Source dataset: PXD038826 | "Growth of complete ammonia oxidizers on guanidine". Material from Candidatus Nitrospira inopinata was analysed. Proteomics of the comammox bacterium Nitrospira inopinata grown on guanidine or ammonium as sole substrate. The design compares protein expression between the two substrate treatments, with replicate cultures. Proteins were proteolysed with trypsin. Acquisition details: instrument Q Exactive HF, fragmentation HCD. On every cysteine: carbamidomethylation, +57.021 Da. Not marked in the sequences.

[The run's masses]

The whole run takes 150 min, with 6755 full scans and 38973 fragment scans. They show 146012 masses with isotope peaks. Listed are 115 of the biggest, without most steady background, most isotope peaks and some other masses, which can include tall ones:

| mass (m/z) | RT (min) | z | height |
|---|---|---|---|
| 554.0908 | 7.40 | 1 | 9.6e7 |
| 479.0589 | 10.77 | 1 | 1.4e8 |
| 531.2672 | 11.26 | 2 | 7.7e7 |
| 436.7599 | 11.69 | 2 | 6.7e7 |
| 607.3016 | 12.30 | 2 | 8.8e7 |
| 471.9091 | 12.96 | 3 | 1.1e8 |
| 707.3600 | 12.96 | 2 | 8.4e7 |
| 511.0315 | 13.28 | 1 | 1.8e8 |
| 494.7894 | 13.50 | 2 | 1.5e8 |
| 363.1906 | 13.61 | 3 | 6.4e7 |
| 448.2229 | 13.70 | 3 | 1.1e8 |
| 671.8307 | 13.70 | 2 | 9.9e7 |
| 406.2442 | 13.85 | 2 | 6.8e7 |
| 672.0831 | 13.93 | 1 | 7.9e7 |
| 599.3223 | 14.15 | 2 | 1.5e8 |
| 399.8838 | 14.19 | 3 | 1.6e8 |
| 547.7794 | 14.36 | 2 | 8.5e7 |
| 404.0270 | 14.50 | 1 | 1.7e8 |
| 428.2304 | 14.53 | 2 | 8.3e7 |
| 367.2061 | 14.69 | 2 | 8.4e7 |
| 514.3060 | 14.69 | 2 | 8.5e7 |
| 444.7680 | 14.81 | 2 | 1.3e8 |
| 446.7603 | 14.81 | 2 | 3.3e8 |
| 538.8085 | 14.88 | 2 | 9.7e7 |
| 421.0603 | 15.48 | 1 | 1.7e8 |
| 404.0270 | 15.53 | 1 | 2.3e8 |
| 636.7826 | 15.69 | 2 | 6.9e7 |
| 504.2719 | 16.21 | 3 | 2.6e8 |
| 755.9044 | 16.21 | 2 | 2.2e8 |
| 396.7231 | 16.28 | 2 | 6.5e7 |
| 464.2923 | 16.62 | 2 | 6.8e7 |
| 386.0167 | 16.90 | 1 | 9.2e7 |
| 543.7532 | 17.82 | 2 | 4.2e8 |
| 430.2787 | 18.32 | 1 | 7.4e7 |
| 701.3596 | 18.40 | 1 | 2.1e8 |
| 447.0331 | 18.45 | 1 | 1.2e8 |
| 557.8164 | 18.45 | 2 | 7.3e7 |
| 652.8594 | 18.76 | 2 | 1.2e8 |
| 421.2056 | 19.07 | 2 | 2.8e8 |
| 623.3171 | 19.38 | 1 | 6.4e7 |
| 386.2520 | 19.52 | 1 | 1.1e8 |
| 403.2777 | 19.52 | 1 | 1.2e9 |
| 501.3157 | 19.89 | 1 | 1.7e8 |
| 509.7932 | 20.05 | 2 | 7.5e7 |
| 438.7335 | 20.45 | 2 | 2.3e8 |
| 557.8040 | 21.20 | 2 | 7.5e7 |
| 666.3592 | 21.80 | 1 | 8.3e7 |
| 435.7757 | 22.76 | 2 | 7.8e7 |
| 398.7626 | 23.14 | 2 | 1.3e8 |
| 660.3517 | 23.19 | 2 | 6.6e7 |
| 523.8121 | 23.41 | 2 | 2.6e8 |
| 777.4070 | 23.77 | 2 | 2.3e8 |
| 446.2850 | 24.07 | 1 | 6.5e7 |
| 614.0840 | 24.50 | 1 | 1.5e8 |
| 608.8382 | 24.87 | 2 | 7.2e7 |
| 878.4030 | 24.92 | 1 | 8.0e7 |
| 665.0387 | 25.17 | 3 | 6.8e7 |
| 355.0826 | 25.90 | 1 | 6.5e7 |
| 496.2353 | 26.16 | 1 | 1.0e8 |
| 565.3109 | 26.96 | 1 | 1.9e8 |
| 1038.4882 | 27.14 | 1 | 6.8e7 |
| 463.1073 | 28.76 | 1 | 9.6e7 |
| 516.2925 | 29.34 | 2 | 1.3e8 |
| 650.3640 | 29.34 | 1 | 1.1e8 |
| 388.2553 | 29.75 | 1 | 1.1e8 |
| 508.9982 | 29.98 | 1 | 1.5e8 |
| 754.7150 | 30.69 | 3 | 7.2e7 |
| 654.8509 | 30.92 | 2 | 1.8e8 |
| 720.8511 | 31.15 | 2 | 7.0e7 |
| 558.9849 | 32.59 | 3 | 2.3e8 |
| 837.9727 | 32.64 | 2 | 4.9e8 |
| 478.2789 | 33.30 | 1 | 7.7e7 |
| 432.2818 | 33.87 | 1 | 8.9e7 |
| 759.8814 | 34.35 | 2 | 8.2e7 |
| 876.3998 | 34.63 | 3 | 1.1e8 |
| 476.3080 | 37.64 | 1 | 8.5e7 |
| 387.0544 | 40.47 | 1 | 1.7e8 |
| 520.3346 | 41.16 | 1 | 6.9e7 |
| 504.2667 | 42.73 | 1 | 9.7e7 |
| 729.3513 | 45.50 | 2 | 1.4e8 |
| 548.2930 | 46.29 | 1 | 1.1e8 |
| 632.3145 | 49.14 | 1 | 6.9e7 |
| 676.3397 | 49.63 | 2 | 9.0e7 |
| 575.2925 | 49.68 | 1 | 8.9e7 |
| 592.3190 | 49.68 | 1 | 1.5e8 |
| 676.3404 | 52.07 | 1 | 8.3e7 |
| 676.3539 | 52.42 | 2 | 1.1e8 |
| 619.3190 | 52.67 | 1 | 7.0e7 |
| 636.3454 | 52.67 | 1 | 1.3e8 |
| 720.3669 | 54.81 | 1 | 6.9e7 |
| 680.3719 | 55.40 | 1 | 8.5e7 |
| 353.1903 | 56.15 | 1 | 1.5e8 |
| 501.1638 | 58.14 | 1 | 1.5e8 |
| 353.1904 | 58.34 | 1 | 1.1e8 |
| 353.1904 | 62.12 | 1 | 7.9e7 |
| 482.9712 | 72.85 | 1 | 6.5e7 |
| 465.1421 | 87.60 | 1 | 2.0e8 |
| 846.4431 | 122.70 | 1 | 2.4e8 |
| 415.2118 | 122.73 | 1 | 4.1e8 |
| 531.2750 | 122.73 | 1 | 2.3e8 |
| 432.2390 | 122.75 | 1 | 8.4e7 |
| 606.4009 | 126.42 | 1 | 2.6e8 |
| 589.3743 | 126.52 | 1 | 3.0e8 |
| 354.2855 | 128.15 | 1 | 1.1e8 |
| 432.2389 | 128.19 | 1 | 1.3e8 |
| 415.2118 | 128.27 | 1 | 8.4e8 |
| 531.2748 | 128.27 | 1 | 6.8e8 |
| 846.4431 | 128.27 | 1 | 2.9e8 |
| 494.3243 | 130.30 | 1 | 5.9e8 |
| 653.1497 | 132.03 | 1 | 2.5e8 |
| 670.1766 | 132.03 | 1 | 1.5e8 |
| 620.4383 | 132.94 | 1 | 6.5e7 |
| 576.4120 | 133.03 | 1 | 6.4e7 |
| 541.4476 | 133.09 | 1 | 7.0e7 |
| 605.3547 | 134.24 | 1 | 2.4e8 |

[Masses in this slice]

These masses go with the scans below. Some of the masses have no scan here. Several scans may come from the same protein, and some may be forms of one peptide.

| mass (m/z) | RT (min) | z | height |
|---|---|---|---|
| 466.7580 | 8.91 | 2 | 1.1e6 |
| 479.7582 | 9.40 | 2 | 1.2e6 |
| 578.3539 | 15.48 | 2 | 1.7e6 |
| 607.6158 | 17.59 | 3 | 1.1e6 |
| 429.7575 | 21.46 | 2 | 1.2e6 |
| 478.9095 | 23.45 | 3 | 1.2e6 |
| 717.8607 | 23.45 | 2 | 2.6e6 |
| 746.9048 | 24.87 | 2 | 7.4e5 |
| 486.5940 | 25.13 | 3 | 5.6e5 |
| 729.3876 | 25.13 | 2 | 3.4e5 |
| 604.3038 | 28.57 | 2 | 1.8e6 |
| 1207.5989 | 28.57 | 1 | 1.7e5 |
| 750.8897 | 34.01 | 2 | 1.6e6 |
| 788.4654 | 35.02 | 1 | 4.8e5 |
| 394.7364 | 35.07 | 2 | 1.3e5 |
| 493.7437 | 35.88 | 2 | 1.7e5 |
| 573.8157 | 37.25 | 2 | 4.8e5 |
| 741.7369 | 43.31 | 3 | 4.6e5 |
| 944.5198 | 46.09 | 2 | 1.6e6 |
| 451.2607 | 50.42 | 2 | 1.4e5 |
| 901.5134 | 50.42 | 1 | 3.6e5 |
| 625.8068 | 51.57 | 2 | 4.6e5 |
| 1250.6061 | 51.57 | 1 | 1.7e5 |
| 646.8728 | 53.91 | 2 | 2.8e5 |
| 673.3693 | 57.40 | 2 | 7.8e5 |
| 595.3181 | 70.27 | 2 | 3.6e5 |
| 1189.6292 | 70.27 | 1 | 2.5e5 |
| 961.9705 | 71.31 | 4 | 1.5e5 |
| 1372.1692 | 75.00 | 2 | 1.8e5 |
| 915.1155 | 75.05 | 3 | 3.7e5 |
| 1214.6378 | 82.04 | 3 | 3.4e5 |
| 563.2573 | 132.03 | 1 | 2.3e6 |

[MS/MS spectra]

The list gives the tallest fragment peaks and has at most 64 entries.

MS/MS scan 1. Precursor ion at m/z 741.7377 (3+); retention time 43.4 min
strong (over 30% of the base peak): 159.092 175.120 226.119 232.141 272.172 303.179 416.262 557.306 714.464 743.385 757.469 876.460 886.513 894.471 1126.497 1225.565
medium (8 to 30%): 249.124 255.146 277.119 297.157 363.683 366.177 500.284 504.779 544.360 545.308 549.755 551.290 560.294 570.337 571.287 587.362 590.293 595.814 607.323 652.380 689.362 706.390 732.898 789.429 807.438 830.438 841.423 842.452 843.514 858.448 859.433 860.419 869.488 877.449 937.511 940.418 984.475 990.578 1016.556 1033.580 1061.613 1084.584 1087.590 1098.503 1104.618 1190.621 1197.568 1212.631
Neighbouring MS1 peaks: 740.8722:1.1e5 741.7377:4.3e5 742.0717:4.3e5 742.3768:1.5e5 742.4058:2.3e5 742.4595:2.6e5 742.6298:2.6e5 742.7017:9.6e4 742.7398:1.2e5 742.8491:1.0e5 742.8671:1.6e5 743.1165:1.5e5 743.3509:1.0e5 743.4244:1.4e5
Interpreted peaks: 175.120: y_1 +R | 232.141: y_2 +G | 303.179: y_3 +A | 416.262: y_4 +L | 587.362: y_5 +K[+43.0058] | 757.469: y_7 +GL | 886.513: y_8 +E | 1033.580: y_9 +F | 1104.618: y_10 +A | 607.323: b_5 | 706.390: b_6 +V | 807.438: b_7 +T | 894.471: b_8 +S | 560.294: b_10++ +PQ | 1190.621: b_11 +A | 595.814: b_11++ | 570.337: y_5-NH3 | 869.488: y_8-NH3 | 1016.556: y_9-NH3 | 1087.590: y_10-NH3 | 590.293: b_5-NH3 | 689.362: b_6-NH3 | 789.429: b_7-H2O | 876.460: b_8-H2O | 877.449: b_8-NH3 | 551.290: b_10-H2O++ | 226.119: internal PQ | 249.124: internal FE-CO | 277.119: internal FE | 297.157: internal PQA | 366.177: internal VHE
Leading candidate: QLVHEVTSPQAFEGLK[+43.0058]LAGR
Certainty: highly likely, 90%
Protein: 3-isopropylmalate dehydratase large subunit (leuC, A0A0S4KPT5, Candidatus Nitrospira)

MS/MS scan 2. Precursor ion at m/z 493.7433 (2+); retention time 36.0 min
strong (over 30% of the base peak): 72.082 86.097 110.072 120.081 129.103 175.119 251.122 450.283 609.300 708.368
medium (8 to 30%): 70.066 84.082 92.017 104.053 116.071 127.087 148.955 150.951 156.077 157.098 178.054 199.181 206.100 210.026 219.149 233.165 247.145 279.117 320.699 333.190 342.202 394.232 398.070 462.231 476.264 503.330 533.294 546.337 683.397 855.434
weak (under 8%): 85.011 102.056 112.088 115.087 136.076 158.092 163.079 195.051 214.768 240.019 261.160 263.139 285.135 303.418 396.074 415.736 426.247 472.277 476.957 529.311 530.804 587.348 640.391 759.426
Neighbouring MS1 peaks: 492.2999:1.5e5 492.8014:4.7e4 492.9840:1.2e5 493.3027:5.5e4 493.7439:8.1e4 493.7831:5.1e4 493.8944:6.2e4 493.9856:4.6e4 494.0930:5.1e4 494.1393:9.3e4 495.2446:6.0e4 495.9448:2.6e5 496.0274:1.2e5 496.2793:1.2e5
Interpreted peaks: 175.119: y_1 +R | 333.190: y_3 +TG | 462.231: y_4 +E | 609.300: y_5 +F | 708.368: y_6 +V | 855.434: y_7 +F | 279.117: b_2 +MF | 158.092: y_1-NH3 | 251.122: a_2 | 72.082: immonium V | 102.056: immonium E | 104.053: immonium M | 112.088: immonium R-NH3 | 120.081: immonium F
Leading candidate: MFVFETGR
Certainty: almost certain, 99%
Protein: Appr-1-p processing domain protein (NITINOP_0966, A0A0S4KPM0, Candidatus Nitrospira)

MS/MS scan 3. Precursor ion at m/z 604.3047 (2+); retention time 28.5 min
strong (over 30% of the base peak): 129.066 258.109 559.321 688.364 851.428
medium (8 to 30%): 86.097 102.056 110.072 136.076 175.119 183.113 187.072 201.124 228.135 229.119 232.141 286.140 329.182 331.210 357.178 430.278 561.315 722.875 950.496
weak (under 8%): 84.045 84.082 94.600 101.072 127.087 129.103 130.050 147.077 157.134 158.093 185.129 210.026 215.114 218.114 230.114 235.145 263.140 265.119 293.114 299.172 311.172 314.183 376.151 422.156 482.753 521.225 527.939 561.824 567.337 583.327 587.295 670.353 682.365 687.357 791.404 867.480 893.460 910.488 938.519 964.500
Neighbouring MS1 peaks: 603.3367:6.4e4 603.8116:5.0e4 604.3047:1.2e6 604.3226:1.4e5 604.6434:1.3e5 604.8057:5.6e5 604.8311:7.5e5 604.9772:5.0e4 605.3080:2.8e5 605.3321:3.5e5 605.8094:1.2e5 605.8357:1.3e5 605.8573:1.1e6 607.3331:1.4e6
Interpreted peaks: 175.119: y_1 +R | 232.141: y_2 +G | 331.210: y_3 +V | 430.278: y_4 +V | 559.321: y_5 +E | 688.364: y_6 +E | 851.428: y_7 +Y | 950.496: y_8 +V | 129.066: b_2 +AG | 258.109: b_3 +E | 357.178: b_4 +V | 158.093: y_1-NH3 | 215.114: y_2-NH3 | 314.183: y_3-NH3 | 670.353: y_6-H2O | 101.072: a_2 | 230.114: a_3 | 329.182: a_4 | 187.072: internal GE | 201.124: internal EV-CO | 229.119: internal EV | 235.145: internal VY-CO | 263.140: internal VY | 265.119: internal YE-CO | 286.140: internal GEV | 293.114: internal YE | 422.156: internal YEE | 521.225: internal EVYE | 84.045: immonium E-H2O | 102.056: immonium E | 136.076: immonium Y
Leading candidate: AGEVYEEVVGR
Certainty: almost certain, 99%
Protein: YtxH domain-containing protein (NITINOP_2372, A0A0S4KVI8, Candidatus Nitrospira)

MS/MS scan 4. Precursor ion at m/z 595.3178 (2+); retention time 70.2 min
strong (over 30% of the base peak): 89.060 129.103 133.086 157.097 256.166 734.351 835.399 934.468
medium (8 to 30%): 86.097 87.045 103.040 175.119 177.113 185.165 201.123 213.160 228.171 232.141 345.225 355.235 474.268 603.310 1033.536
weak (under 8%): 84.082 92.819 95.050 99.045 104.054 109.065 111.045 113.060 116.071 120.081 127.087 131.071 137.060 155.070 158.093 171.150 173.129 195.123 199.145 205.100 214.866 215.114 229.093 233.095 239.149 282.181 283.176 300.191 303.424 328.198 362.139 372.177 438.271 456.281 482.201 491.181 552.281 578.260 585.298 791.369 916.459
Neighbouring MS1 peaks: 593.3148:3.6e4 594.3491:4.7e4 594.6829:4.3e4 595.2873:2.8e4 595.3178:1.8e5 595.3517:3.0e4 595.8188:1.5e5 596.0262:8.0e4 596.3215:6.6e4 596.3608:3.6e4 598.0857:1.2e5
Interpreted peaks: 175.119: y_1 +R | 232.141: y_2 +G | 345.225: y_3 +L | 474.268: y_4 +E | 603.310: y_5 +E | 734.351: y_6 +M | 835.399: y_7 +T | 934.468: y_8 +V | 1033.536: y_9 +V | 157.097: b_1 +[+43.0058]-L | 256.166: b_2 +V | 355.235: b_3 +V | 456.281: b_4 +T | 158.093: y_1-NH3 | 215.114: y_2-NH3 | 328.198: y_3-NH3 | 585.298: y_5-H2O | 916.459: y_8-H2O | 438.271: b_4-H2O | 129.103: a_1 | 228.171: a_2 | 171.150: internal VV-CO | 173.129: internal VT-CO | 199.145: internal VV | 201.123: internal VT | 205.100: internal TM-CO | 233.095: internal TM | 282.181: internal VVT-H2O | 300.191: internal VVT | 362.139: internal TME | 372.177: internal EEL | 491.181: internal TMEE | 86.097: immonium L/I | 104.054: immonium M
Leading candidate: [+43.0058]-LVVTMEELGR
Certainty: highly likely, 85%
Runners-up: something unlisted [less likely, 15%]
Protein: HTH luxR-type domain-containing protein (NITINOP_2383, A0A0S4KXY2, Candidatus Nitrospira)

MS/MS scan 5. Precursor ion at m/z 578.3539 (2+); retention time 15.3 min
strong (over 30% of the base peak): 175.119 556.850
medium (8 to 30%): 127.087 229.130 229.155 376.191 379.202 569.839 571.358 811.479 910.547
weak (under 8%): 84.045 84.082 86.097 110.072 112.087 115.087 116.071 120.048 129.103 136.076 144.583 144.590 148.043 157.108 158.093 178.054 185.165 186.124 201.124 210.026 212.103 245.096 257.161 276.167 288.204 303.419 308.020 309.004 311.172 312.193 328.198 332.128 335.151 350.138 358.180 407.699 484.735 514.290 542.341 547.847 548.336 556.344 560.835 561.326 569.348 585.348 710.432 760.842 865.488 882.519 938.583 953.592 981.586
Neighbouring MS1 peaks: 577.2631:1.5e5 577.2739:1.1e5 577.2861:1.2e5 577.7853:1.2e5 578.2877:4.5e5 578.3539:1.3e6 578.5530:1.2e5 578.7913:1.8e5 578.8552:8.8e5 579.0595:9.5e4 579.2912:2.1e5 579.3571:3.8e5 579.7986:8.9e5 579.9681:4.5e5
Interpreted peaks: 175.119: y_1 +R | 571.358: y_5 | 229.130: b_2 +GK[+43.0058] | 328.198: b_3 +V | 585.348: b_5 +TR | 882.519: b_8 +PSL | 981.586: b_9 +V | 157.108: y_1-H2O | 158.093: y_1-NH3 | 257.161: y_2-NH3 | 710.432: y_6-NH3 | 811.479: y_7-NH3 | 910.547: y_8-NH3 | 212.103: b_2-NH3 | 311.172: b_3-NH3 | 865.488: b_8-NH3 | 953.592: a_9 | 569.348: precursor-H2O++ | 569.839: precursor-NH3++ | 86.097: immonium L/I | 112.087: immonium R-NH3
Leading candidate: GK[+43.0058]VTRPSLVR
Certainty: about even, 60%
Runners-up: [+43.0058]-GKVTRPSLVR [less likely, 25%]
Protein: Peptide deformylase (def, A0A0S4KXV8, Candidatus Nitrospira)

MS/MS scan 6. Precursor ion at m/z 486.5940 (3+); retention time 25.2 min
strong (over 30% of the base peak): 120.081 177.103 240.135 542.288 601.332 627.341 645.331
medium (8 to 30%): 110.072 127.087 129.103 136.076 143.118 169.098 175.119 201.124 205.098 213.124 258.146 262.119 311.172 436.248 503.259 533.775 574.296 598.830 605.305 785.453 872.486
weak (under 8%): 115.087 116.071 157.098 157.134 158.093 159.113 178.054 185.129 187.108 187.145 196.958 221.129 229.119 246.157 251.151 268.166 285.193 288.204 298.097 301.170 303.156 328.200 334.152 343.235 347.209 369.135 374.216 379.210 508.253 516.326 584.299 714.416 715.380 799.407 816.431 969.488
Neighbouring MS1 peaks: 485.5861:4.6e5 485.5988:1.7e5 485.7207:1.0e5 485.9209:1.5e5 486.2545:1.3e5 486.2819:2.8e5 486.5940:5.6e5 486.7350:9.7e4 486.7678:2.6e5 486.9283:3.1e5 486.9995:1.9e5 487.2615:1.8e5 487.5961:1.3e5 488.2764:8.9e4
Interpreted peaks: 175.119: y_1 +R | 246.157: y_2 +A | 715.380: y_7 | 436.248: y_8++ +R | 542.288: y_10++ +PD | 598.830: y_11++ +L | 627.341: y_12++ +G | 205.098: b_2 +GF | 262.119: b_3 +G | 158.093: y_1-NH3 | 969.488: y_9-NH3 | 533.775: y_10-NH3++ | 177.103: a_2 | 268.166: internal GLP | 120.081: immonium F
Leading candidate: GFGLPDRGGIQNAR
Certainty: almost certain, 98%
Protein: HTH luxR-type domain-containing protein (NITINOP_2383, A0A0S4KXY2, Candidatus Nitrospira)
Probable co-eluting peptide: VSALPSELR, 2+, precursor 486.28. Ions: 187.108: b_2 | 258.146: b_3 | 288.204: y_2 | 601.332: y_5 | 714.416: y_6 | 785.453: y_7 | 872.486: y_8

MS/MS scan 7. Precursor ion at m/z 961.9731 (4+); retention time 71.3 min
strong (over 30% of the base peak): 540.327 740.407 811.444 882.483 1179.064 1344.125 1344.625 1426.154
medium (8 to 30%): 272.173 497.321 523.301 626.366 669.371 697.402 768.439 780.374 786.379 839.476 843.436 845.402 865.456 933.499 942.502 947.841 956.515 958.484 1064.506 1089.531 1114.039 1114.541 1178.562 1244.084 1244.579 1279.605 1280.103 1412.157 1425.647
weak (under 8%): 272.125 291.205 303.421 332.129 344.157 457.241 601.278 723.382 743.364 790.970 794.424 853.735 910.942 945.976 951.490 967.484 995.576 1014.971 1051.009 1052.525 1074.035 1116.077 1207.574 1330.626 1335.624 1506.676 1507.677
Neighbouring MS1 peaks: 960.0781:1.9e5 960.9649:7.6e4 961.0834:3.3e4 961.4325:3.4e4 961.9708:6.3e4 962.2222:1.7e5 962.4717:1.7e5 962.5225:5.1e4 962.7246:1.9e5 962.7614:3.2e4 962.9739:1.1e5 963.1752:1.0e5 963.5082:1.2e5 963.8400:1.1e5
Interpreted peaks: 272.173: y_2 +PR | 540.327: y_4 +PK[+43.0058] | 669.371: y_5 +E | 740.407: y_6 +A | 811.444: y_7 +A | 882.483: y_8 +A | 995.576: y_9 +I | 601.278: b_5 | 845.402: b_7 +MI | 958.484: b_8 +L | 1089.531: b_9 +M | 1506.676: b_14 | 1014.971: b_20++ | 1064.506: b_21++ +V | 1114.039: b_22++ +V | 1178.562: b_23++ +E | 1244.084: b_24++ +M | 1279.605: b_25++ +A | 1344.125: b_26++ +E | 1425.647: b_27++ +Y | 523.301: y_4-NH3 | 723.382: y_6-NH3 | 794.424: y_7-NH3 | 865.456: y_8-NH3 | 272.125: internal AAE | 332.129: internal EMA | 1114.541: b_22++ iso1 | 1179.064: b_23++ iso1 | 1244.579: b_24++ iso1 | 1280.103: b_25++ iso1 | 1344.625: b_26++ iso1 | 1426.154: b_27++ iso1 | 1507.677: b_14 iso1
Leading candidate: TMRPDMILMSGGTDGGAVTHVVEMAEYIAAAEPK[+43.0058]PR
Certainty: highly likely, 90%
Protein: Methylaspartate mutase (NITINOP_2848, A0A0S4KTP3, Candidatus Nitrospira)

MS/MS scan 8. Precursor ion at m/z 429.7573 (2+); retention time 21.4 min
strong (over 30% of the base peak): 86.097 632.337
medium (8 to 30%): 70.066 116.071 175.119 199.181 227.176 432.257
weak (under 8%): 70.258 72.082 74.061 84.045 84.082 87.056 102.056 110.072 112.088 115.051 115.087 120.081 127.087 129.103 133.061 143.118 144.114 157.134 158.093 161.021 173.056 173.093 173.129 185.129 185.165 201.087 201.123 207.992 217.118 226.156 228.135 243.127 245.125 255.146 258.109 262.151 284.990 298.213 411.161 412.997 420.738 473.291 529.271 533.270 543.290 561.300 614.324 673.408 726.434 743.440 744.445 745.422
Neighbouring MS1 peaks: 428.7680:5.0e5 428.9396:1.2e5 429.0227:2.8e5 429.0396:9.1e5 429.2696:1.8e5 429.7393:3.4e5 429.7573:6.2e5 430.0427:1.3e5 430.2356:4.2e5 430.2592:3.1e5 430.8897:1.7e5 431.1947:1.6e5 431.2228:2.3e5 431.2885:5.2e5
Interpreted peaks: 175.119: y_1 +R | 262.151: y_2 +S | 432.257: y_4 +GL | 561.300: y_5 +E | 632.337: y_6 +A | 745.422: y_7 +L | 227.176: b_2 +LL | 298.213: b_3 +A | 158.093: y_1-NH3 | 245.125: y_2-NH3 | 543.290: y_5-H2O | 614.324: y_6-H2O | 199.181: a_2 | 157.134: internal LA-CO | 173.093: internal AE-CO | 173.129: internal LS-CO | 185.129: internal LA | 201.087: internal AE | 201.123: internal LS | 258.109: internal AEG | 84.045: immonium E-H2O | 86.097: immonium L/I | 102.056: immonium E | 112.088: immonium R-NH3
Leading candidate: LLAEGLSR
Certainty: almost certain, 99%
Protein: Valine--tRNA ligase (valS, A0A0S4KZ73, Candidatus Nitrospira)

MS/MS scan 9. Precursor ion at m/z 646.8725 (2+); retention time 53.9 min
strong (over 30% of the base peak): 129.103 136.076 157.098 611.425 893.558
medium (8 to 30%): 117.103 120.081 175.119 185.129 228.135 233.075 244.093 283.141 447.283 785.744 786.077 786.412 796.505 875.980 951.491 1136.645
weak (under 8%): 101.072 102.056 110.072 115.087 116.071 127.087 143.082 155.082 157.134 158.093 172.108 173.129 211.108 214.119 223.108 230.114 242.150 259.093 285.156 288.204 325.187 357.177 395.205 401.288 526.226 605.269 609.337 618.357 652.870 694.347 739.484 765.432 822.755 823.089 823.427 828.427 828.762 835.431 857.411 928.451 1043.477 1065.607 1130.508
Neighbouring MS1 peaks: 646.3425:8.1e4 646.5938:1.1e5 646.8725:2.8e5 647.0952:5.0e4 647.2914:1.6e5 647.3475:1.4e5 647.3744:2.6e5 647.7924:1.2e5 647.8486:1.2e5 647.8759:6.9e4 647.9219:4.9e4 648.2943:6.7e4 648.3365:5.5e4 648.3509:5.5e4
Interpreted peaks: 175.119: y_1 +R | 288.204: y_2 +L | 401.288: y_3 +L | 611.425: y_5 +PI | 739.484: y_6 +Q | 796.505: y_7 +G | 893.558: y_8 +P | 447.283: y_8++ | 1065.607: y_10 +GD | 1136.645: y_11 +A | 157.098: b_1 +[+43.0058]-I | 228.135: b_2 +A | 285.156: b_3 +G | 158.093: y_1-NH3 | 129.103: a_1 | 127.087: internal PG-CO | 155.082: internal PG | 244.093: internal AGD | 283.141: internal PGQ | 101.072: immonium Q
Leading candidate: [+43.0058]-IAGDPGQPILLR
Certainty: highly likely, 85%
Runners-up: something unlisted [less likely, 15%]
Protein: HTH luxR-type domain-containing protein (NITINOP_2383, A0A0S4KXY2, Candidatus Nitrospira)

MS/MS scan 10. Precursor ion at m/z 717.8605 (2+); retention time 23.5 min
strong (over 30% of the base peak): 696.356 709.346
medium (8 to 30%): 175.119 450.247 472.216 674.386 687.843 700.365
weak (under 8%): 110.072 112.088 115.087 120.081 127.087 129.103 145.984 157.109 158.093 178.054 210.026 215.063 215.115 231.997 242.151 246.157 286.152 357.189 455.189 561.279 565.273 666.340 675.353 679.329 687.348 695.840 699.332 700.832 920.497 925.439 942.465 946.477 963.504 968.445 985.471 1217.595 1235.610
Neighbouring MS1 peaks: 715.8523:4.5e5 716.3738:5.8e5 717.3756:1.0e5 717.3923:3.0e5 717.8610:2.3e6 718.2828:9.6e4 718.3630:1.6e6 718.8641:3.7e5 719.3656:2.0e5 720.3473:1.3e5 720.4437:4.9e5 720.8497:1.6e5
Interpreted peaks: 175.119: y_1 +R | 450.247: y_4 +FAG | 565.273: y_5 +D | 963.504: y_8 +NLK[+43.0058] | 357.189: b_3 +RAE | 472.216: b_4 +D | 985.471: b_8 | 157.109: y_1-H2O | 158.093: y_1-NH3 | 215.115: y_2-NH3 | 286.152: y_3-NH3 | 946.477: y_8-NH3 | 455.189: b_4-NH3 | 968.445: b_8-NH3 | 709.346: precursor-NH3++ | 112.088: immonium R-NH3 | 120.081: immonium F
Leading candidate: RAEDNLK[+43.0058]DFAGR
Certainty: highly likely, 90%
Protein: YtxH domain-containing protein (NITINOP_2372, A0A0S4KVI8, Candidatus Nitrospira)

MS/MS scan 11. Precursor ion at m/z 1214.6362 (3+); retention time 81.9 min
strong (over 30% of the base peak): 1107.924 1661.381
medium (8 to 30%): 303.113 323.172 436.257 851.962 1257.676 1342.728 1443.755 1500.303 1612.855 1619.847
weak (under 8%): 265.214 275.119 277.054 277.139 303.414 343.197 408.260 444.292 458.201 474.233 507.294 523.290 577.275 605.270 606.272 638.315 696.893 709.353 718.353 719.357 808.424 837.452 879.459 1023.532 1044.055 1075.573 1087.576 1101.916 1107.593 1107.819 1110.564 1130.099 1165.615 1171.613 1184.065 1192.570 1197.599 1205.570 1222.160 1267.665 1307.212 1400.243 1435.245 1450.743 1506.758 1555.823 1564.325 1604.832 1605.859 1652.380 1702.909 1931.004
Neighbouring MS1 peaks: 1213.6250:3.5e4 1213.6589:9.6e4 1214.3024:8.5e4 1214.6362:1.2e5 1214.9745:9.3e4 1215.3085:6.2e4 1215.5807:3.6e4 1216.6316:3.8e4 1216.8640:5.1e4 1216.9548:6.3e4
Interpreted peaks: no assignments
Leading candidate: none found

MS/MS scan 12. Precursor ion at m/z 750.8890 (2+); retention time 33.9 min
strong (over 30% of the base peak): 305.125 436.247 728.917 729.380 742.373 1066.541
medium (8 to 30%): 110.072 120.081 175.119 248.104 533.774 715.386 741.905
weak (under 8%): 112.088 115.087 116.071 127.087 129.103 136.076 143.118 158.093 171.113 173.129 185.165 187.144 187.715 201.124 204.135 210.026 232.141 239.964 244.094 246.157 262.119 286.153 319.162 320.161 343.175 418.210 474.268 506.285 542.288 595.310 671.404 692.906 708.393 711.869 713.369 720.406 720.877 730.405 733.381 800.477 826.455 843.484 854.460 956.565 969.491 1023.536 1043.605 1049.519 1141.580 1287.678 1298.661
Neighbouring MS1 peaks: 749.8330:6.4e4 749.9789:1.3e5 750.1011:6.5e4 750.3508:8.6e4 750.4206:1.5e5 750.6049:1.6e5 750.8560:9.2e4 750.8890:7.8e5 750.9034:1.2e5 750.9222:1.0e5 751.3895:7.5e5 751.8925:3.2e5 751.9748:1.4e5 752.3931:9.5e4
Against scan 6, the neutral mass is about 43.00 Da heavier. Recurring here: scan 6's y_1, y_2, y_7, y_8++ and y_10++. Moved by the same mass: scan 6's b_2 to 248.104, b_3 to 305.125.
Interpreted peaks: 175.119: y_1 +R | 246.157: y_2 +A | 715.386: y_7 | 436.247: y_8++ +R | 542.288: y_10++ +PD | 248.104: b_2 +[+43.0058]-GF | 305.125: b_3 +G | 418.210: b_4 +L | 1141.580: b_11 | 158.093: y_1-NH3 | 343.175: y_3-NH3 | 854.460: y_8-NH3 | 969.491: y_9-NH3 | 1066.541: y_10-NH3 | 533.774: y_10-NH3++ | 742.373: precursor-NH3++ | 143.118: internal GL-CO | 171.113: internal GL | 112.088: immonium R-NH3 | 120.081: immonium F
Leading candidate: [+43.0058]-GFGLPDRGGIQNAR
Certainty: highly likely, 90%
Protein: HTH luxR-type domain-containing protein (NITINOP_2383, A0A0S4KXY2, Candidatus Nitrospira)

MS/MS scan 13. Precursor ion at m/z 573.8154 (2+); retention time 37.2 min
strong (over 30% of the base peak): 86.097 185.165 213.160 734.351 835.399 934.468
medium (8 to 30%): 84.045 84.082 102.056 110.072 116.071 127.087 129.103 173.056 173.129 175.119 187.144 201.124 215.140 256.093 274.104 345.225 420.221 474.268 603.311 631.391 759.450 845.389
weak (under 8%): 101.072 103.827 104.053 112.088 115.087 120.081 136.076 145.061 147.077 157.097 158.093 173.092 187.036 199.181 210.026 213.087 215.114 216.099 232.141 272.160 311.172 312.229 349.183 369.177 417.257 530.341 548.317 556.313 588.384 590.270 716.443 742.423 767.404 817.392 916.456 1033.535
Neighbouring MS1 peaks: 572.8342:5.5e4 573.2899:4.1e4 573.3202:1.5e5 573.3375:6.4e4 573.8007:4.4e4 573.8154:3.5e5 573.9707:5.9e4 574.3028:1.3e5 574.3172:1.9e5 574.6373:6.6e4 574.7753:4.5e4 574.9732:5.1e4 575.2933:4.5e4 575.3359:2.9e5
Against scan 4, the neutral mass is about 43.00 Da lighter. Recurring here: scan 4's y_2, y_3, y_4, y_5, y_6, y_7, y_8 and y_9. Shifted by that mass: scan 4's b_2 to 213.160, b_3 to 312.229.
Interpreted peaks: 175.119: y_1 +R | 232.141: y_2 +G | 345.225: y_3 +L | 474.268: y_4 +E | 603.311: y_5 +E | 734.351: y_6 +M | 835.399: y_7 +T | 934.468: y_8 +V | 1033.535: y_9 +V | 213.160: b_2 +LV | 312.229: b_3 +V | 158.093: y_1-NH3 | 215.114: y_2-NH3 | 817.392: y_7-H2O | 916.456: y_8-H2O | 185.165: a_2 | 173.129: internal VT-CO | 201.124: internal VT | 84.045: immonium E-H2O | 86.097: immonium L/I | 102.056: immonium E | 104.053: immonium M | 112.088: immonium R-NH3
Leading candidate: LVVTMEELGR
Certainty: almost certain, 99%
Protein: HTH luxR-type domain-containing protein (NITINOP_2383, A0A0S4KXY2, Candidatus Nitrospira)

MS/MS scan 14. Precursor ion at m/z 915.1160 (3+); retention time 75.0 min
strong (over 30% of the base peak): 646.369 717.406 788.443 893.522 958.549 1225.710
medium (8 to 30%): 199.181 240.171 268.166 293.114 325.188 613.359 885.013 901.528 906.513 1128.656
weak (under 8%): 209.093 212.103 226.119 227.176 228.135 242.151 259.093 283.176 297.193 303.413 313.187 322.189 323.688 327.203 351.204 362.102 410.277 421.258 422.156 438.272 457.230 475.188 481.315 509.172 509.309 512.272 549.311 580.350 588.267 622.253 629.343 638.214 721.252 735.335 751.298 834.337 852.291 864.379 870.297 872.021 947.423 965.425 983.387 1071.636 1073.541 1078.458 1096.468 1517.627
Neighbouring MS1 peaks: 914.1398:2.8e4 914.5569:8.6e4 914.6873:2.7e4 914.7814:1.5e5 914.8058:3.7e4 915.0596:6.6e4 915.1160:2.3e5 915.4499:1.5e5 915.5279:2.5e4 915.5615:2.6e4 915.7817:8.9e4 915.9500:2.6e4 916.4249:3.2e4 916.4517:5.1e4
Interpreted peaks: 322.189: y_2 +FR | 421.258: y_3 +V | 549.311: y_4 +Q | 646.369: y_5 +P | 323.688: y_5++ | 717.406: y_6 +A | 788.443: y_7 +A | 901.528: y_8 +L | 958.549: y_9 +G | 1071.636: y_10 +I | 1128.656: y_11 +G | 1225.710: y_12 +P | 613.359: y_12++ | 227.176: b_2 +LI | 457.230: b_4 +DD | 588.267: b_5 +M | 735.335: b_6 +F | 864.379: b_7 +E | 965.425: b_8 +T | 1096.468: b_9 +M | 1517.627: b_12 +YEE | 629.343: y_5-NH3 | 947.423: b_8-H2O | 1078.458: b_9-H2O | 199.181: a_2 | 226.119: internal PQ | 228.135: internal QV | 242.151: internal GLA | 259.093: internal EE | 268.166: internal PGI | 293.114: internal YE | 313.187: internal GLAA | 325.188: internal PQV | 362.102: internal DDM | 422.156: internal YEE | 438.272: internal PGIGL | 475.188: internal IDDM | 509.172: internal DDMF | 509.309: internal PGIGLA
Leading candidate: LIDDMFETMYEEPGIGLAAPQVFR via the M+1 peak
Certainty: almost certain, 99%
Protein: Peptide deformylase (def, A0A0S4KXV8, Candidatus Nitrospira)

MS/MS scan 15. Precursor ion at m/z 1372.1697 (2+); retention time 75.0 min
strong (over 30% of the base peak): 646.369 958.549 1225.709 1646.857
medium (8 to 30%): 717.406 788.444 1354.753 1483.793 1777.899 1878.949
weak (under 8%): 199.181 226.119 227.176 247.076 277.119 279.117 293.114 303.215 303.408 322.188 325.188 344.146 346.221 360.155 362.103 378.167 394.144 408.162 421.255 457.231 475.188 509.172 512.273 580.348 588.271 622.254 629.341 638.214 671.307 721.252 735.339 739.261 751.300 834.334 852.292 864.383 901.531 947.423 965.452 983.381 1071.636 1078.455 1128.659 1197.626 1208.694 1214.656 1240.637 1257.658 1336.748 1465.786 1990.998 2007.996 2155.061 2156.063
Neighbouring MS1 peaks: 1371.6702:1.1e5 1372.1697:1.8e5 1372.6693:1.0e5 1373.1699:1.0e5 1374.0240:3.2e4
Interpreted peaks: 322.188: y_2 +FR | 421.255: y_3 +V | 646.369: y_5 +PQ | 717.406: y_6 +A | 788.444: y_7 +A | 901.531: y_8 +L | 958.549: y_9 +G | 1071.636: y_10 +I | 1128.659: y_11 +G | 1225.709: y_12 +P | 1354.753: y_13 +E | 1483.793: y_14 +E | 1646.857: y_15 +Y | 1777.899: y_16 +M | 1878.949: y_17 +T | 2007.996: y_18 +E | 2155.061: y_19 +F | 227.176: b_2 +LI | 457.231: b_4 +DD | 588.271: b_5 +M | 735.339: b_6 +F | 864.383: b_7 +E | 629.341: y_5-NH3 | 1336.748: y_13-H2O | 1465.786: y_14-H2O | 947.423: b_8-H2O | 1078.455: b_9-H2O | 199.181: a_2 | 226.119: internal PQ | 247.076: internal DM | 277.119: internal FE | 279.117: internal MF | 293.114: internal YE | 325.188: internal PQV | 344.146: internal IDD | 360.155: internal FET-H2O | 362.103: internal DDM | 378.167: internal FET | 394.144: internal DMF | 408.162: internal MFE | 475.188: internal IDDM | 509.172: internal DDMF | 2156.063: y_19 iso1
Leading candidate: LIDDMFETMYEEPGIGLAAPQVFR via the M+1 peak
Certainty: almost certain, 99%
Protein: Peptide deformylase (def, A0A0S4KXV8, Candidatus Nitrospira)

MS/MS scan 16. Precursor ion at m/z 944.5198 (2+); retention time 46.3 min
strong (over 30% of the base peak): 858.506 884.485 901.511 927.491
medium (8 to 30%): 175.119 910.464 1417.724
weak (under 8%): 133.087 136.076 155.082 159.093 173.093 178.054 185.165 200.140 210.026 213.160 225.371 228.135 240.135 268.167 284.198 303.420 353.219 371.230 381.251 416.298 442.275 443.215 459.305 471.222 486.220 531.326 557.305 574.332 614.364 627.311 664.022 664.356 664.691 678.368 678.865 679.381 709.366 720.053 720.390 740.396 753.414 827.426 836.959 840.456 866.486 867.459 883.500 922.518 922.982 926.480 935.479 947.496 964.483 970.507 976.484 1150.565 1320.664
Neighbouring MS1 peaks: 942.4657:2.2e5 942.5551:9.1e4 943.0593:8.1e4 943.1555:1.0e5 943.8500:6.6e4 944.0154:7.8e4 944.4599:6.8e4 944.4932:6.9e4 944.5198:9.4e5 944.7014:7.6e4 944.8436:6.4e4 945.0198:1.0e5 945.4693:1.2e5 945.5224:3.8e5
Interpreted peaks: 175.119: y_1 +R | 627.311: y_5 | 740.396: y_6 +I | 827.426: y_7 +S | 964.483: y_8 +H | 1150.565: y_9 +W | 1320.664: y_11 +GL | 1417.724: y_12 +P | 709.366: y_12++ | 213.160: b_2 +LV | 284.198: b_3 +A | 371.230: b_4 +S | 353.219: b_4-H2O | 185.165: a_2 | 136.076: immonium Y | 159.093: immonium W
Leading candidate: LVASVPGLWHSISYTTR via the M+1 peak
Certainty: almost certain, 99%
Protein: Guanylate kinase (gmk, A0A0S4KTH5, Candidatus Nitrospira)

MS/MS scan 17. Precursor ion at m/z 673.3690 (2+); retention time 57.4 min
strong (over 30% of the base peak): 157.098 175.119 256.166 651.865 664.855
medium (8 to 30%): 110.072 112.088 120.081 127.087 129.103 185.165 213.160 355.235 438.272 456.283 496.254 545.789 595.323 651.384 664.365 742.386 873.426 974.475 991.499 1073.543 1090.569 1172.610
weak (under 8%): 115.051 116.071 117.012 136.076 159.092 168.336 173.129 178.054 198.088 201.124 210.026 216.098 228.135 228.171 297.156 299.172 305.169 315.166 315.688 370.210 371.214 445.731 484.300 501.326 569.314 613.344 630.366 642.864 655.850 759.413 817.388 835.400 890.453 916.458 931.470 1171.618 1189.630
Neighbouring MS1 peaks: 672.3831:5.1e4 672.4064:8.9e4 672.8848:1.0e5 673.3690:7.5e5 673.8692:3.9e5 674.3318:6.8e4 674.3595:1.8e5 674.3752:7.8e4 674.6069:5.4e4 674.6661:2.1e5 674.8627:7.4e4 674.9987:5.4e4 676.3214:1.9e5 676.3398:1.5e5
Against scan 4, this peptide measures about 156.10 Da heavier. The peaks in common include scan 4's b_1, b_2, b_3, b_4 and y_1. Shifted by that mass: that scan's y_3 to 501.326 (y_4 here), y_4 to 630.366 (y_5 here), y_5 to 759.413 (y_6 here), y_6 to 890.453 (y_7 here), y_7 to 991.499 (y_8 here).
Interpreted peaks: 175.119: y_1 +R | 501.326: y_4 +LGR | 630.366: y_5 +E | 315.688: y_5++ | 759.413: y_6 +E | 890.453: y_7 +M | 445.731: y_7++ | 991.499: y_8 +T | 496.254: y_8++ | 1090.569: y_9 +V | 545.789: y_9++ | 1189.630: y_10 +V | 595.323: y_10++ | 157.098: b_1 +[+43.0058]-L | 256.166: b_2 +V | 355.235: b_3 +V | 456.283: b_4 +T | 1171.618: b_10 | 371.214: y_3-NH3 | 484.300: y_4-NH3 | 613.344: y_5-NH3 | 742.386: y_6-NH3 | 873.426: y_7-NH3 | 974.475: y_8-NH3 | 1073.543: y_9-NH3 | 1172.610: y_10-NH3 | 438.272: b_4-H2O | 569.314: b_5-H2O | 129.103: a_1 | 228.171: a_2 | 664.365: precursor-H2O++ | 664.855: precursor-NH3++ | 173.129: internal VT-CO | 201.124: internal VT | 112.088: immonium R-NH3
Leading candidate: [+43.0058]-LVVTMEELGRR
Certainty: highly likely, 90%
Protein: HTH luxR-type domain-containing protein (NITINOP_2383, A0A0S4KXY2, Candidatus Nitrospira)

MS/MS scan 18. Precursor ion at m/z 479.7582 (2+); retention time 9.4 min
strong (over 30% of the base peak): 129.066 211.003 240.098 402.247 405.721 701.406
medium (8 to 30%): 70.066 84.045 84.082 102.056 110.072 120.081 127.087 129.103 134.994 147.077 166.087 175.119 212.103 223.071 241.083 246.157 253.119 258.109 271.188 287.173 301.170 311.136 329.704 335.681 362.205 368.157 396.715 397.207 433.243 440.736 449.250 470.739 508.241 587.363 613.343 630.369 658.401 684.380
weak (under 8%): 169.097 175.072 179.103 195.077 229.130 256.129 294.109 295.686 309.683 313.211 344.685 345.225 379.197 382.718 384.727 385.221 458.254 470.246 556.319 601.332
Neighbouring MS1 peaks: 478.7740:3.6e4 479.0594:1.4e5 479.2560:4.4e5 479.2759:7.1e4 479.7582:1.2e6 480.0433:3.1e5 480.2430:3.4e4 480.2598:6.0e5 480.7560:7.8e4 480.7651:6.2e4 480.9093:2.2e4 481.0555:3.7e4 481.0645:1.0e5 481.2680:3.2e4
Interpreted peaks: 175.119: y_1 +R | 246.157: y_2 +A | 345.225: y_3 +V | 402.247: y_4 +G | 630.369: y_6 +GK[+43.0058] | 701.406: y_7 +A | 258.109: b_2 +EQ | 229.130: y_2-NH3 | 385.221: y_4-NH3 | 556.319: y_5-NH3 | 613.343: y_6-NH3 | 684.380: y_7-NH3 | 240.098: b_2-H2O | 241.083: b_2-NH3 | 311.136: b_3-H2O | 368.157: b_4-H2O | 102.056: a_1 | 84.045: immonium E-H2O
Leading candidate: EQAGK[+43.0058]GVAR
Certainty: highly likely, 90%
Protein: Large ribosomal subunit protein bL25 (rplY, A0A0S4KLH9, Candidatus Nitrospira)

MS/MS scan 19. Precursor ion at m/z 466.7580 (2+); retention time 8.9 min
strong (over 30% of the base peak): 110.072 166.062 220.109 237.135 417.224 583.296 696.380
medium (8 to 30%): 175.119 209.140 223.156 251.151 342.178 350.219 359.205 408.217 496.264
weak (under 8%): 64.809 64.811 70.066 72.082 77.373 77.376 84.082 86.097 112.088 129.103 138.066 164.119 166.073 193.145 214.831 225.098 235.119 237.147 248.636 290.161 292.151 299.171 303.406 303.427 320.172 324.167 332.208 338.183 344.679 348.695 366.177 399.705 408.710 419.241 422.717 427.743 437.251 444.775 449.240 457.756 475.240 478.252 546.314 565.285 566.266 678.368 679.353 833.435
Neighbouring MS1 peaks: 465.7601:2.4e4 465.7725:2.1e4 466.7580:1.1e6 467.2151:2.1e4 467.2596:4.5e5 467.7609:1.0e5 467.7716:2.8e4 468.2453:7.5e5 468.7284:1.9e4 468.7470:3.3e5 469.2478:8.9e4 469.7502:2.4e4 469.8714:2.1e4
Interpreted peaks: 175.119: y_1 +R | 359.205: y_3 +PS | 496.264: y_4 +H | 248.636: y_4++ | 583.296: y_5 +S | 292.151: y_5++ | 696.380: y_6 +L | 348.695: y_6++ | 833.435: y_7 +H | 417.224: y_7++ | 237.135: b_2 +VH | 350.219: b_3 +L | 437.251: b_4 +S | 342.178: y_3-NH3 | 478.252: y_4-H2O | 565.285: y_5-H2O | 566.266: y_5-NH3 | 678.368: y_6-H2O | 679.353: y_6-NH3 | 408.217: y_7-H2O++ | 408.710: y_7-NH3++ | 332.208: b_3-H2O | 419.241: b_4-H2O | 209.140: a_2 | 457.756: precursor-H2O++ | 223.156: internal HL-CO | 225.098: internal SH | 235.119: internal HP | 251.151: internal HL | 320.172: internal HLS-H2O | 338.183: internal HLS | 475.240: internal HLSH | 70.066: immonium P | 72.082: immonium V | 86.097: immonium L/I | 110.072: immonium H | 112.088: immonium R-NH3
Leading candidate: VHLSHPSR
Certainty: almost certain, 99%
Protein: Putative Thiamine biosynthesis protein ThiS (NITINOP_0009, A0A0S4KPA0, Candidatus Nitrospira)

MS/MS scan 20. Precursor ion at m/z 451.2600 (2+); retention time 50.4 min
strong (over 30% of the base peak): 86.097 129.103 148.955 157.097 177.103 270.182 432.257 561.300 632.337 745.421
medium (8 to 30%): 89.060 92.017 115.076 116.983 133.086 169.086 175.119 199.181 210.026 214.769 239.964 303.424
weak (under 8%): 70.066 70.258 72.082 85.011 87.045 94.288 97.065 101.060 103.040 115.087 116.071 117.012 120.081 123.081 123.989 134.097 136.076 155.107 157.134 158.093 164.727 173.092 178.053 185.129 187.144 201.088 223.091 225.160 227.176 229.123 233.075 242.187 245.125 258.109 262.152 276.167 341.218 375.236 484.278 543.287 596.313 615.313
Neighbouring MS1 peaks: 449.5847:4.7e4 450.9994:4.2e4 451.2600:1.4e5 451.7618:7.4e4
Relative to scan 8, the neutral mass is about 43.01 Da heavier. The peaks in common include that scan's y_1, y_2, y_4, y_5, y_6 and y_7. Moved by the same mass: scan 8's b_2 to 270.182, b_3 to 341.218.
Interpreted peaks: 175.119: y_1 +R | 262.152: y_2 +S | 375.236: y_3 +L | 432.257: y_4 +G | 561.300: y_5 +E | 632.337: y_6 +A | 745.421: y_7 +L | 157.097: b_1 +[+43.0058]-L | 270.182: b_2 +L | 341.218: b_3 +A | 158.093: y_1-NH3 | 245.125: y_2-NH3 | 543.287: y_5-H2O | 615.313: y_6-NH3 | 129.103: a_1 | 242.187: a_2 | 157.134: internal LA-CO | 173.092: internal AE-CO | 185.129: internal LA | 201.088: internal AE | 258.109: internal AEG | 86.097: immonium L/I
Leading candidate: [+43.0058]-LLAEGLSR
Certainty: highly likely, 85%
Runners-up: something unlisted [less likely, 15%]
Protein: Valine--tRNA ligase (valS, A0A0S4KZ73, Candidatus Nitrospira)

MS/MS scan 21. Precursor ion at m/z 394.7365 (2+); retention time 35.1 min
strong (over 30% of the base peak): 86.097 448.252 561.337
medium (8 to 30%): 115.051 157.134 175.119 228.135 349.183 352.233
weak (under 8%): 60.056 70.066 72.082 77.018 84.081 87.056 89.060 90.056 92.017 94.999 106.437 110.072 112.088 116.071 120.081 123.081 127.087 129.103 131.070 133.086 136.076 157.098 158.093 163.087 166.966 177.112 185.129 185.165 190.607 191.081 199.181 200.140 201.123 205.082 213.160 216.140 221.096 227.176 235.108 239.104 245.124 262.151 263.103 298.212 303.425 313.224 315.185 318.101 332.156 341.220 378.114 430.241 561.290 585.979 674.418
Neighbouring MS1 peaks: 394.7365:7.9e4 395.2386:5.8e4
Interpreted peaks: 175.119: y_1 +R | 262.151: y_2 +S | 349.183: y_3 +S | 448.252: y_4 +V | 561.337: y_5 +L | 674.418: y_6 +L | 115.051: b_1 +[+43.0058]-A | 228.135: b_2 +L | 341.220: b_3 +L | 158.093: y_1-NH3 | 245.124: y_2-NH3 | 332.156: y_3-NH3 | 430.241: y_4-H2O | 87.056: a_1 | 200.140: a_2 | 313.224: a_3 | 185.165: internal LV-CO | 199.181: internal LL-CO | 213.160: internal LV | 227.176: internal LL | 72.082: immonium V | 86.097: immonium L/I | 112.088: immonium R-NH3
Leading candidate: [+43.0058]-ALLVSSR
Certainty: highly likely, 90%
Protein: Valine--tRNA ligase (valS, A0A0S4KZ73, Candidatus Nitrospira)

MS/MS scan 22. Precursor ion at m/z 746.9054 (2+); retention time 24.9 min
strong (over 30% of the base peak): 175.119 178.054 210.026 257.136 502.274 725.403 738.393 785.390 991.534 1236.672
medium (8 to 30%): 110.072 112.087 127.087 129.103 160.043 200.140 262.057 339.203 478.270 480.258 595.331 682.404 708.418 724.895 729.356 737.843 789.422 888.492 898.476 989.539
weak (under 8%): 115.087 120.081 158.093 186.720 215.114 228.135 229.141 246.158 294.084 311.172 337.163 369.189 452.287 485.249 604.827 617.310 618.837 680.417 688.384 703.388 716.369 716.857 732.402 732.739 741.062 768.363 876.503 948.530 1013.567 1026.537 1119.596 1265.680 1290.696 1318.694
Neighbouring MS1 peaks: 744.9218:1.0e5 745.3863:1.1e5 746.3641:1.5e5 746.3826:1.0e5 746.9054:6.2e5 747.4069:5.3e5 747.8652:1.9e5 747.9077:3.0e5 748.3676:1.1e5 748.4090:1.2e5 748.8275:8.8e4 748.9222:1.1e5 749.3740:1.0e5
Interpreted peaks: 175.119: y_1 +R | 246.158: y_2 +A | 502.274: y_4 +QQ | 617.310: y_5 +D | 785.390: y_7 +PA | 898.476: y_8 +L | 1026.537: y_9 +Q | 1236.672: y_11 +PL | 618.837: y_11++ | 257.136: b_2 +[+43.0058]-GR | 595.331: b_5 +PLQ | 708.418: b_6 +L | 876.503: b_8 +PA | 991.534: b_9 +D | 1119.596: b_10 +Q | 1318.694: b_12 +QA | 158.093: y_1-NH3 | 485.249: y_4-NH3 | 768.363: y_7-NH3 | 688.384: y_12-NH3++ | 337.163: b_3-NH3 | 229.141: a_2 | 680.417: a_6 | 1290.696: a_12 | 738.393: precursor-NH3++ | 339.203: internal PLQ | 452.287: internal PLQL | 112.087: immonium R-NH3
Leading candidate: [+43.0058]-GRPLQLPADQQAR
Certainty: more likely than not, 80%
Runners-up: something unlisted [less likely, 20%]
Protein: Methylaspartate mutase (NITINOP_2848, A0A0S4KTP3, Candidatus Nitrospira), if the peptide is right

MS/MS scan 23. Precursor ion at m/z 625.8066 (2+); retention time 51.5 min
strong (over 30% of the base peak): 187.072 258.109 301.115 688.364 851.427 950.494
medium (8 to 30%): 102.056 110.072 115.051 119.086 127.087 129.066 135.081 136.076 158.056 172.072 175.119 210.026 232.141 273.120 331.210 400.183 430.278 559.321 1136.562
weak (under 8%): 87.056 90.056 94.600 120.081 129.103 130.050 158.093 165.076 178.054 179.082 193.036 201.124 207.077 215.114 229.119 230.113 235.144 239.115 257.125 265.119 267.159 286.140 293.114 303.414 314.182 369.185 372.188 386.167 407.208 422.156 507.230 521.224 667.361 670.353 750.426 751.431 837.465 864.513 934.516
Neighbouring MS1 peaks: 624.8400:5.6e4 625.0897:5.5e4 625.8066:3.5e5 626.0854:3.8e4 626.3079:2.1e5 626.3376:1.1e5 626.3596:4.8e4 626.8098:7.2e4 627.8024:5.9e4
Compared with scan 3, this peptide measures about 43.00 Da heavier. Recurring here: that scan's y_1, y_2, y_3, y_4, y_5, y_6, y_7 and y_8. Moved by the same mass: scan 3's b_2 to 172.072, b_3 to 301.115, b_4 to 400.183.
Interpreted peaks: 175.119: y_1 +R | 232.141: y_2 +G | 331.210: y_3 +V | 430.278: y_4 +V | 559.321: y_5 +E | 688.364: y_6 +E | 851.427: y_7 +Y | 950.494: y_8 +V | 1136.562: y_10 +GE | 115.051: b_1 +[+43.0058]-A | 172.072: b_2 +G | 301.115: b_3 +E | 400.183: b_4 +V | 158.093: y_1-NH3 | 215.114: y_2-NH3 | 314.182: y_3-NH3 | 670.353: y_6-H2O | 87.056: a_1 | 273.120: a_3 | 372.188: a_4 | 187.072: internal GE | 201.124: internal EV-CO | 229.119: internal EV | 265.119: internal YE-CO | 286.140: internal GEV | 293.114: internal YE | 422.156: internal YEE | 521.224: internal EVYE | 102.056: immonium E | 136.076: immonium Y
Leading candidate: [+43.0058]-AGEVYEEVVGR
Certainty: highly likely, 90%
Protein: YtxH domain-containing protein (NITINOP_2372, A0A0S4KVI8, Candidatus Nitrospira)

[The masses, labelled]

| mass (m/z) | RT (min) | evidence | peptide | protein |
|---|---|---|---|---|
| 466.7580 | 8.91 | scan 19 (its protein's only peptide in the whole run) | VHLSHPSR | Putative Thiamine biosynthesis protein ThiS (A0A0S4KPA0) (rests on one peptide) |
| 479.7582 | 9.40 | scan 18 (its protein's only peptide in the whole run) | EQAGK[+43.0058]GVAR | rplY (rests on one peptide) |
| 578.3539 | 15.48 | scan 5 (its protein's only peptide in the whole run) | GK[+43.0058]VTRPSLVR (site uncertain) | def (rests on one peptide) |
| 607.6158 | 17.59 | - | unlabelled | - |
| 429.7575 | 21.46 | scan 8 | LLAEGLSR | valS |
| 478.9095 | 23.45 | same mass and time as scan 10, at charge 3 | RAEDNLK[+43.0058]DFAGR | YtxH domain-containing protein (A0A0S4KVI8) |
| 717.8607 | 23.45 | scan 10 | RAEDNLK[+43.0058]DFAGR | YtxH domain-containing protein (A0A0S4KVI8) |
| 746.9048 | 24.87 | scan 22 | [+43.0058]-GRPLQLPADQQAR (uncertain) | Methylaspartate mutase (A0A0S4KTP3), if the peptide is right |
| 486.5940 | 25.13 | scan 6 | GFGLPDRGGIQNAR | HTH luxR-type domain-containing protein (A0A0S4KXY2) |
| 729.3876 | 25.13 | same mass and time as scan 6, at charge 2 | GFGLPDRGGIQNAR | HTH luxR-type domain-containing protein (A0A0S4KXY2) |
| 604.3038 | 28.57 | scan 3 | AGEVYEEVVGR | YtxH domain-containing protein (A0A0S4KVI8) |
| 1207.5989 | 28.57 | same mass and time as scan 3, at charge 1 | AGEVYEEVVGR | YtxH domain-containing protein (A0A0S4KVI8) |
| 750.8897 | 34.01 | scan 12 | [+43.0058]-GFGLPDRGGIQNAR | HTH luxR-type domain-containing protein (A0A0S4KXY2) |
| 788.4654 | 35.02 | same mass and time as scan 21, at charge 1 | [+43.0058]-ALLVSSR | valS |
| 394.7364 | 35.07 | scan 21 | [+43.0058]-ALLVSSR | valS |
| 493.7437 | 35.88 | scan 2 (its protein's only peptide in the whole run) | MFVFETGR | Appr-1-p processing domain protein (A0A0S4KPM0) (rests on one peptide) |
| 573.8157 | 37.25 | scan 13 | LVVTMEELGR | HTH luxR-type domain-containing protein (A0A0S4KXY2) |
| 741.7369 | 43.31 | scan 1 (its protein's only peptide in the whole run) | QLVHEVTSPQAFEGLK[+43.0058]LAGR | leuC (rests on one peptide) |
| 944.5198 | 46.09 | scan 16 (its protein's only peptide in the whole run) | LVASVPGLWHSISYTTR via the M+1 peak | gmk (rests on one peptide) |
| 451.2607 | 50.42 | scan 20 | [+43.0058]-LLAEGLSR | valS |
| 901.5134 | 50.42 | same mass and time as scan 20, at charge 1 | [+43.0058]-LLAEGLSR | valS |
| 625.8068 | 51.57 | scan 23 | [+43.0058]-AGEVYEEVVGR | YtxH domain-containing protein (A0A0S4KVI8) |
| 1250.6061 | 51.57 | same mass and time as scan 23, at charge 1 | [+43.0058]-AGEVYEEVVGR | YtxH domain-containing protein (A0A0S4KVI8) |
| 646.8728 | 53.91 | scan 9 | [+43.0058]-IAGDPGQPILLR | HTH luxR-type domain-containing protein (A0A0S4KXY2) |
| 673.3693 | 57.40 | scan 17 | [+43.0058]-LVVTMEELGRR | HTH luxR-type domain-containing protein (A0A0S4KXY2) |
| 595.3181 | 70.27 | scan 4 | [+43.0058]-LVVTMEELGR | HTH luxR-type domain-containing protein (A0A0S4KXY2) |
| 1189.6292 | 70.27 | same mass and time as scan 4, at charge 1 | [+43.0058]-LVVTMEELGR | HTH luxR-type domain-containing protein (A0A0S4KXY2) |
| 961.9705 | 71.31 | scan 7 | TMRPDMILMSGGTDGGAVTHVVEMAEYIAAAEPK[+43.0058]PR | Methylaspartate mutase (A0A0S4KTP3) |
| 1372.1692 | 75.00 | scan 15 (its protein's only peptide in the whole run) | LIDDMFETMYEEPGIGLAAPQVFR via the M+1 peak | def (rests on one peptide) |
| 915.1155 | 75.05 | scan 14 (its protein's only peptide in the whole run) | LIDDMFETMYEEPGIGLAAPQVFR via the M+1 peak | def (rests on one peptide) |
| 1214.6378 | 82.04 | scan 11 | unlabelled | - |
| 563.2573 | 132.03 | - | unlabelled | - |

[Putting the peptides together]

- Scans 3, 10 and 23: 2 peptides of YtxH domain-containing protein (NITINOP_2372, A0A0S4KVI8, Candidatus Nitrospira). These scans cover residues 50-72 of its 110 residues.
- Scans 4, 6, 9, 12, 13 and 17: 4 peptides of HTH luxR-type domain-containing protein (NITINOP_2383, A0A0S4KXY2, Candidatus Nitrospira). These scans cover residues 95-131 of its 202 residues.
- Scans 5, 14 and 15: 2 peptides of Peptide deformylase (def, A0A0S4KXV8, Candidatus Nitrospira). These scans cover residues 32-55 and 102-111 of its 174 residues.
- Scans 8, 20 and 21: 2 peptides of Valine--tRNA ligase (valS, A0A0S4KZ73, Candidatus Nitrospira). These scans cover residues 99-106 and 898-904 of its 913 residues.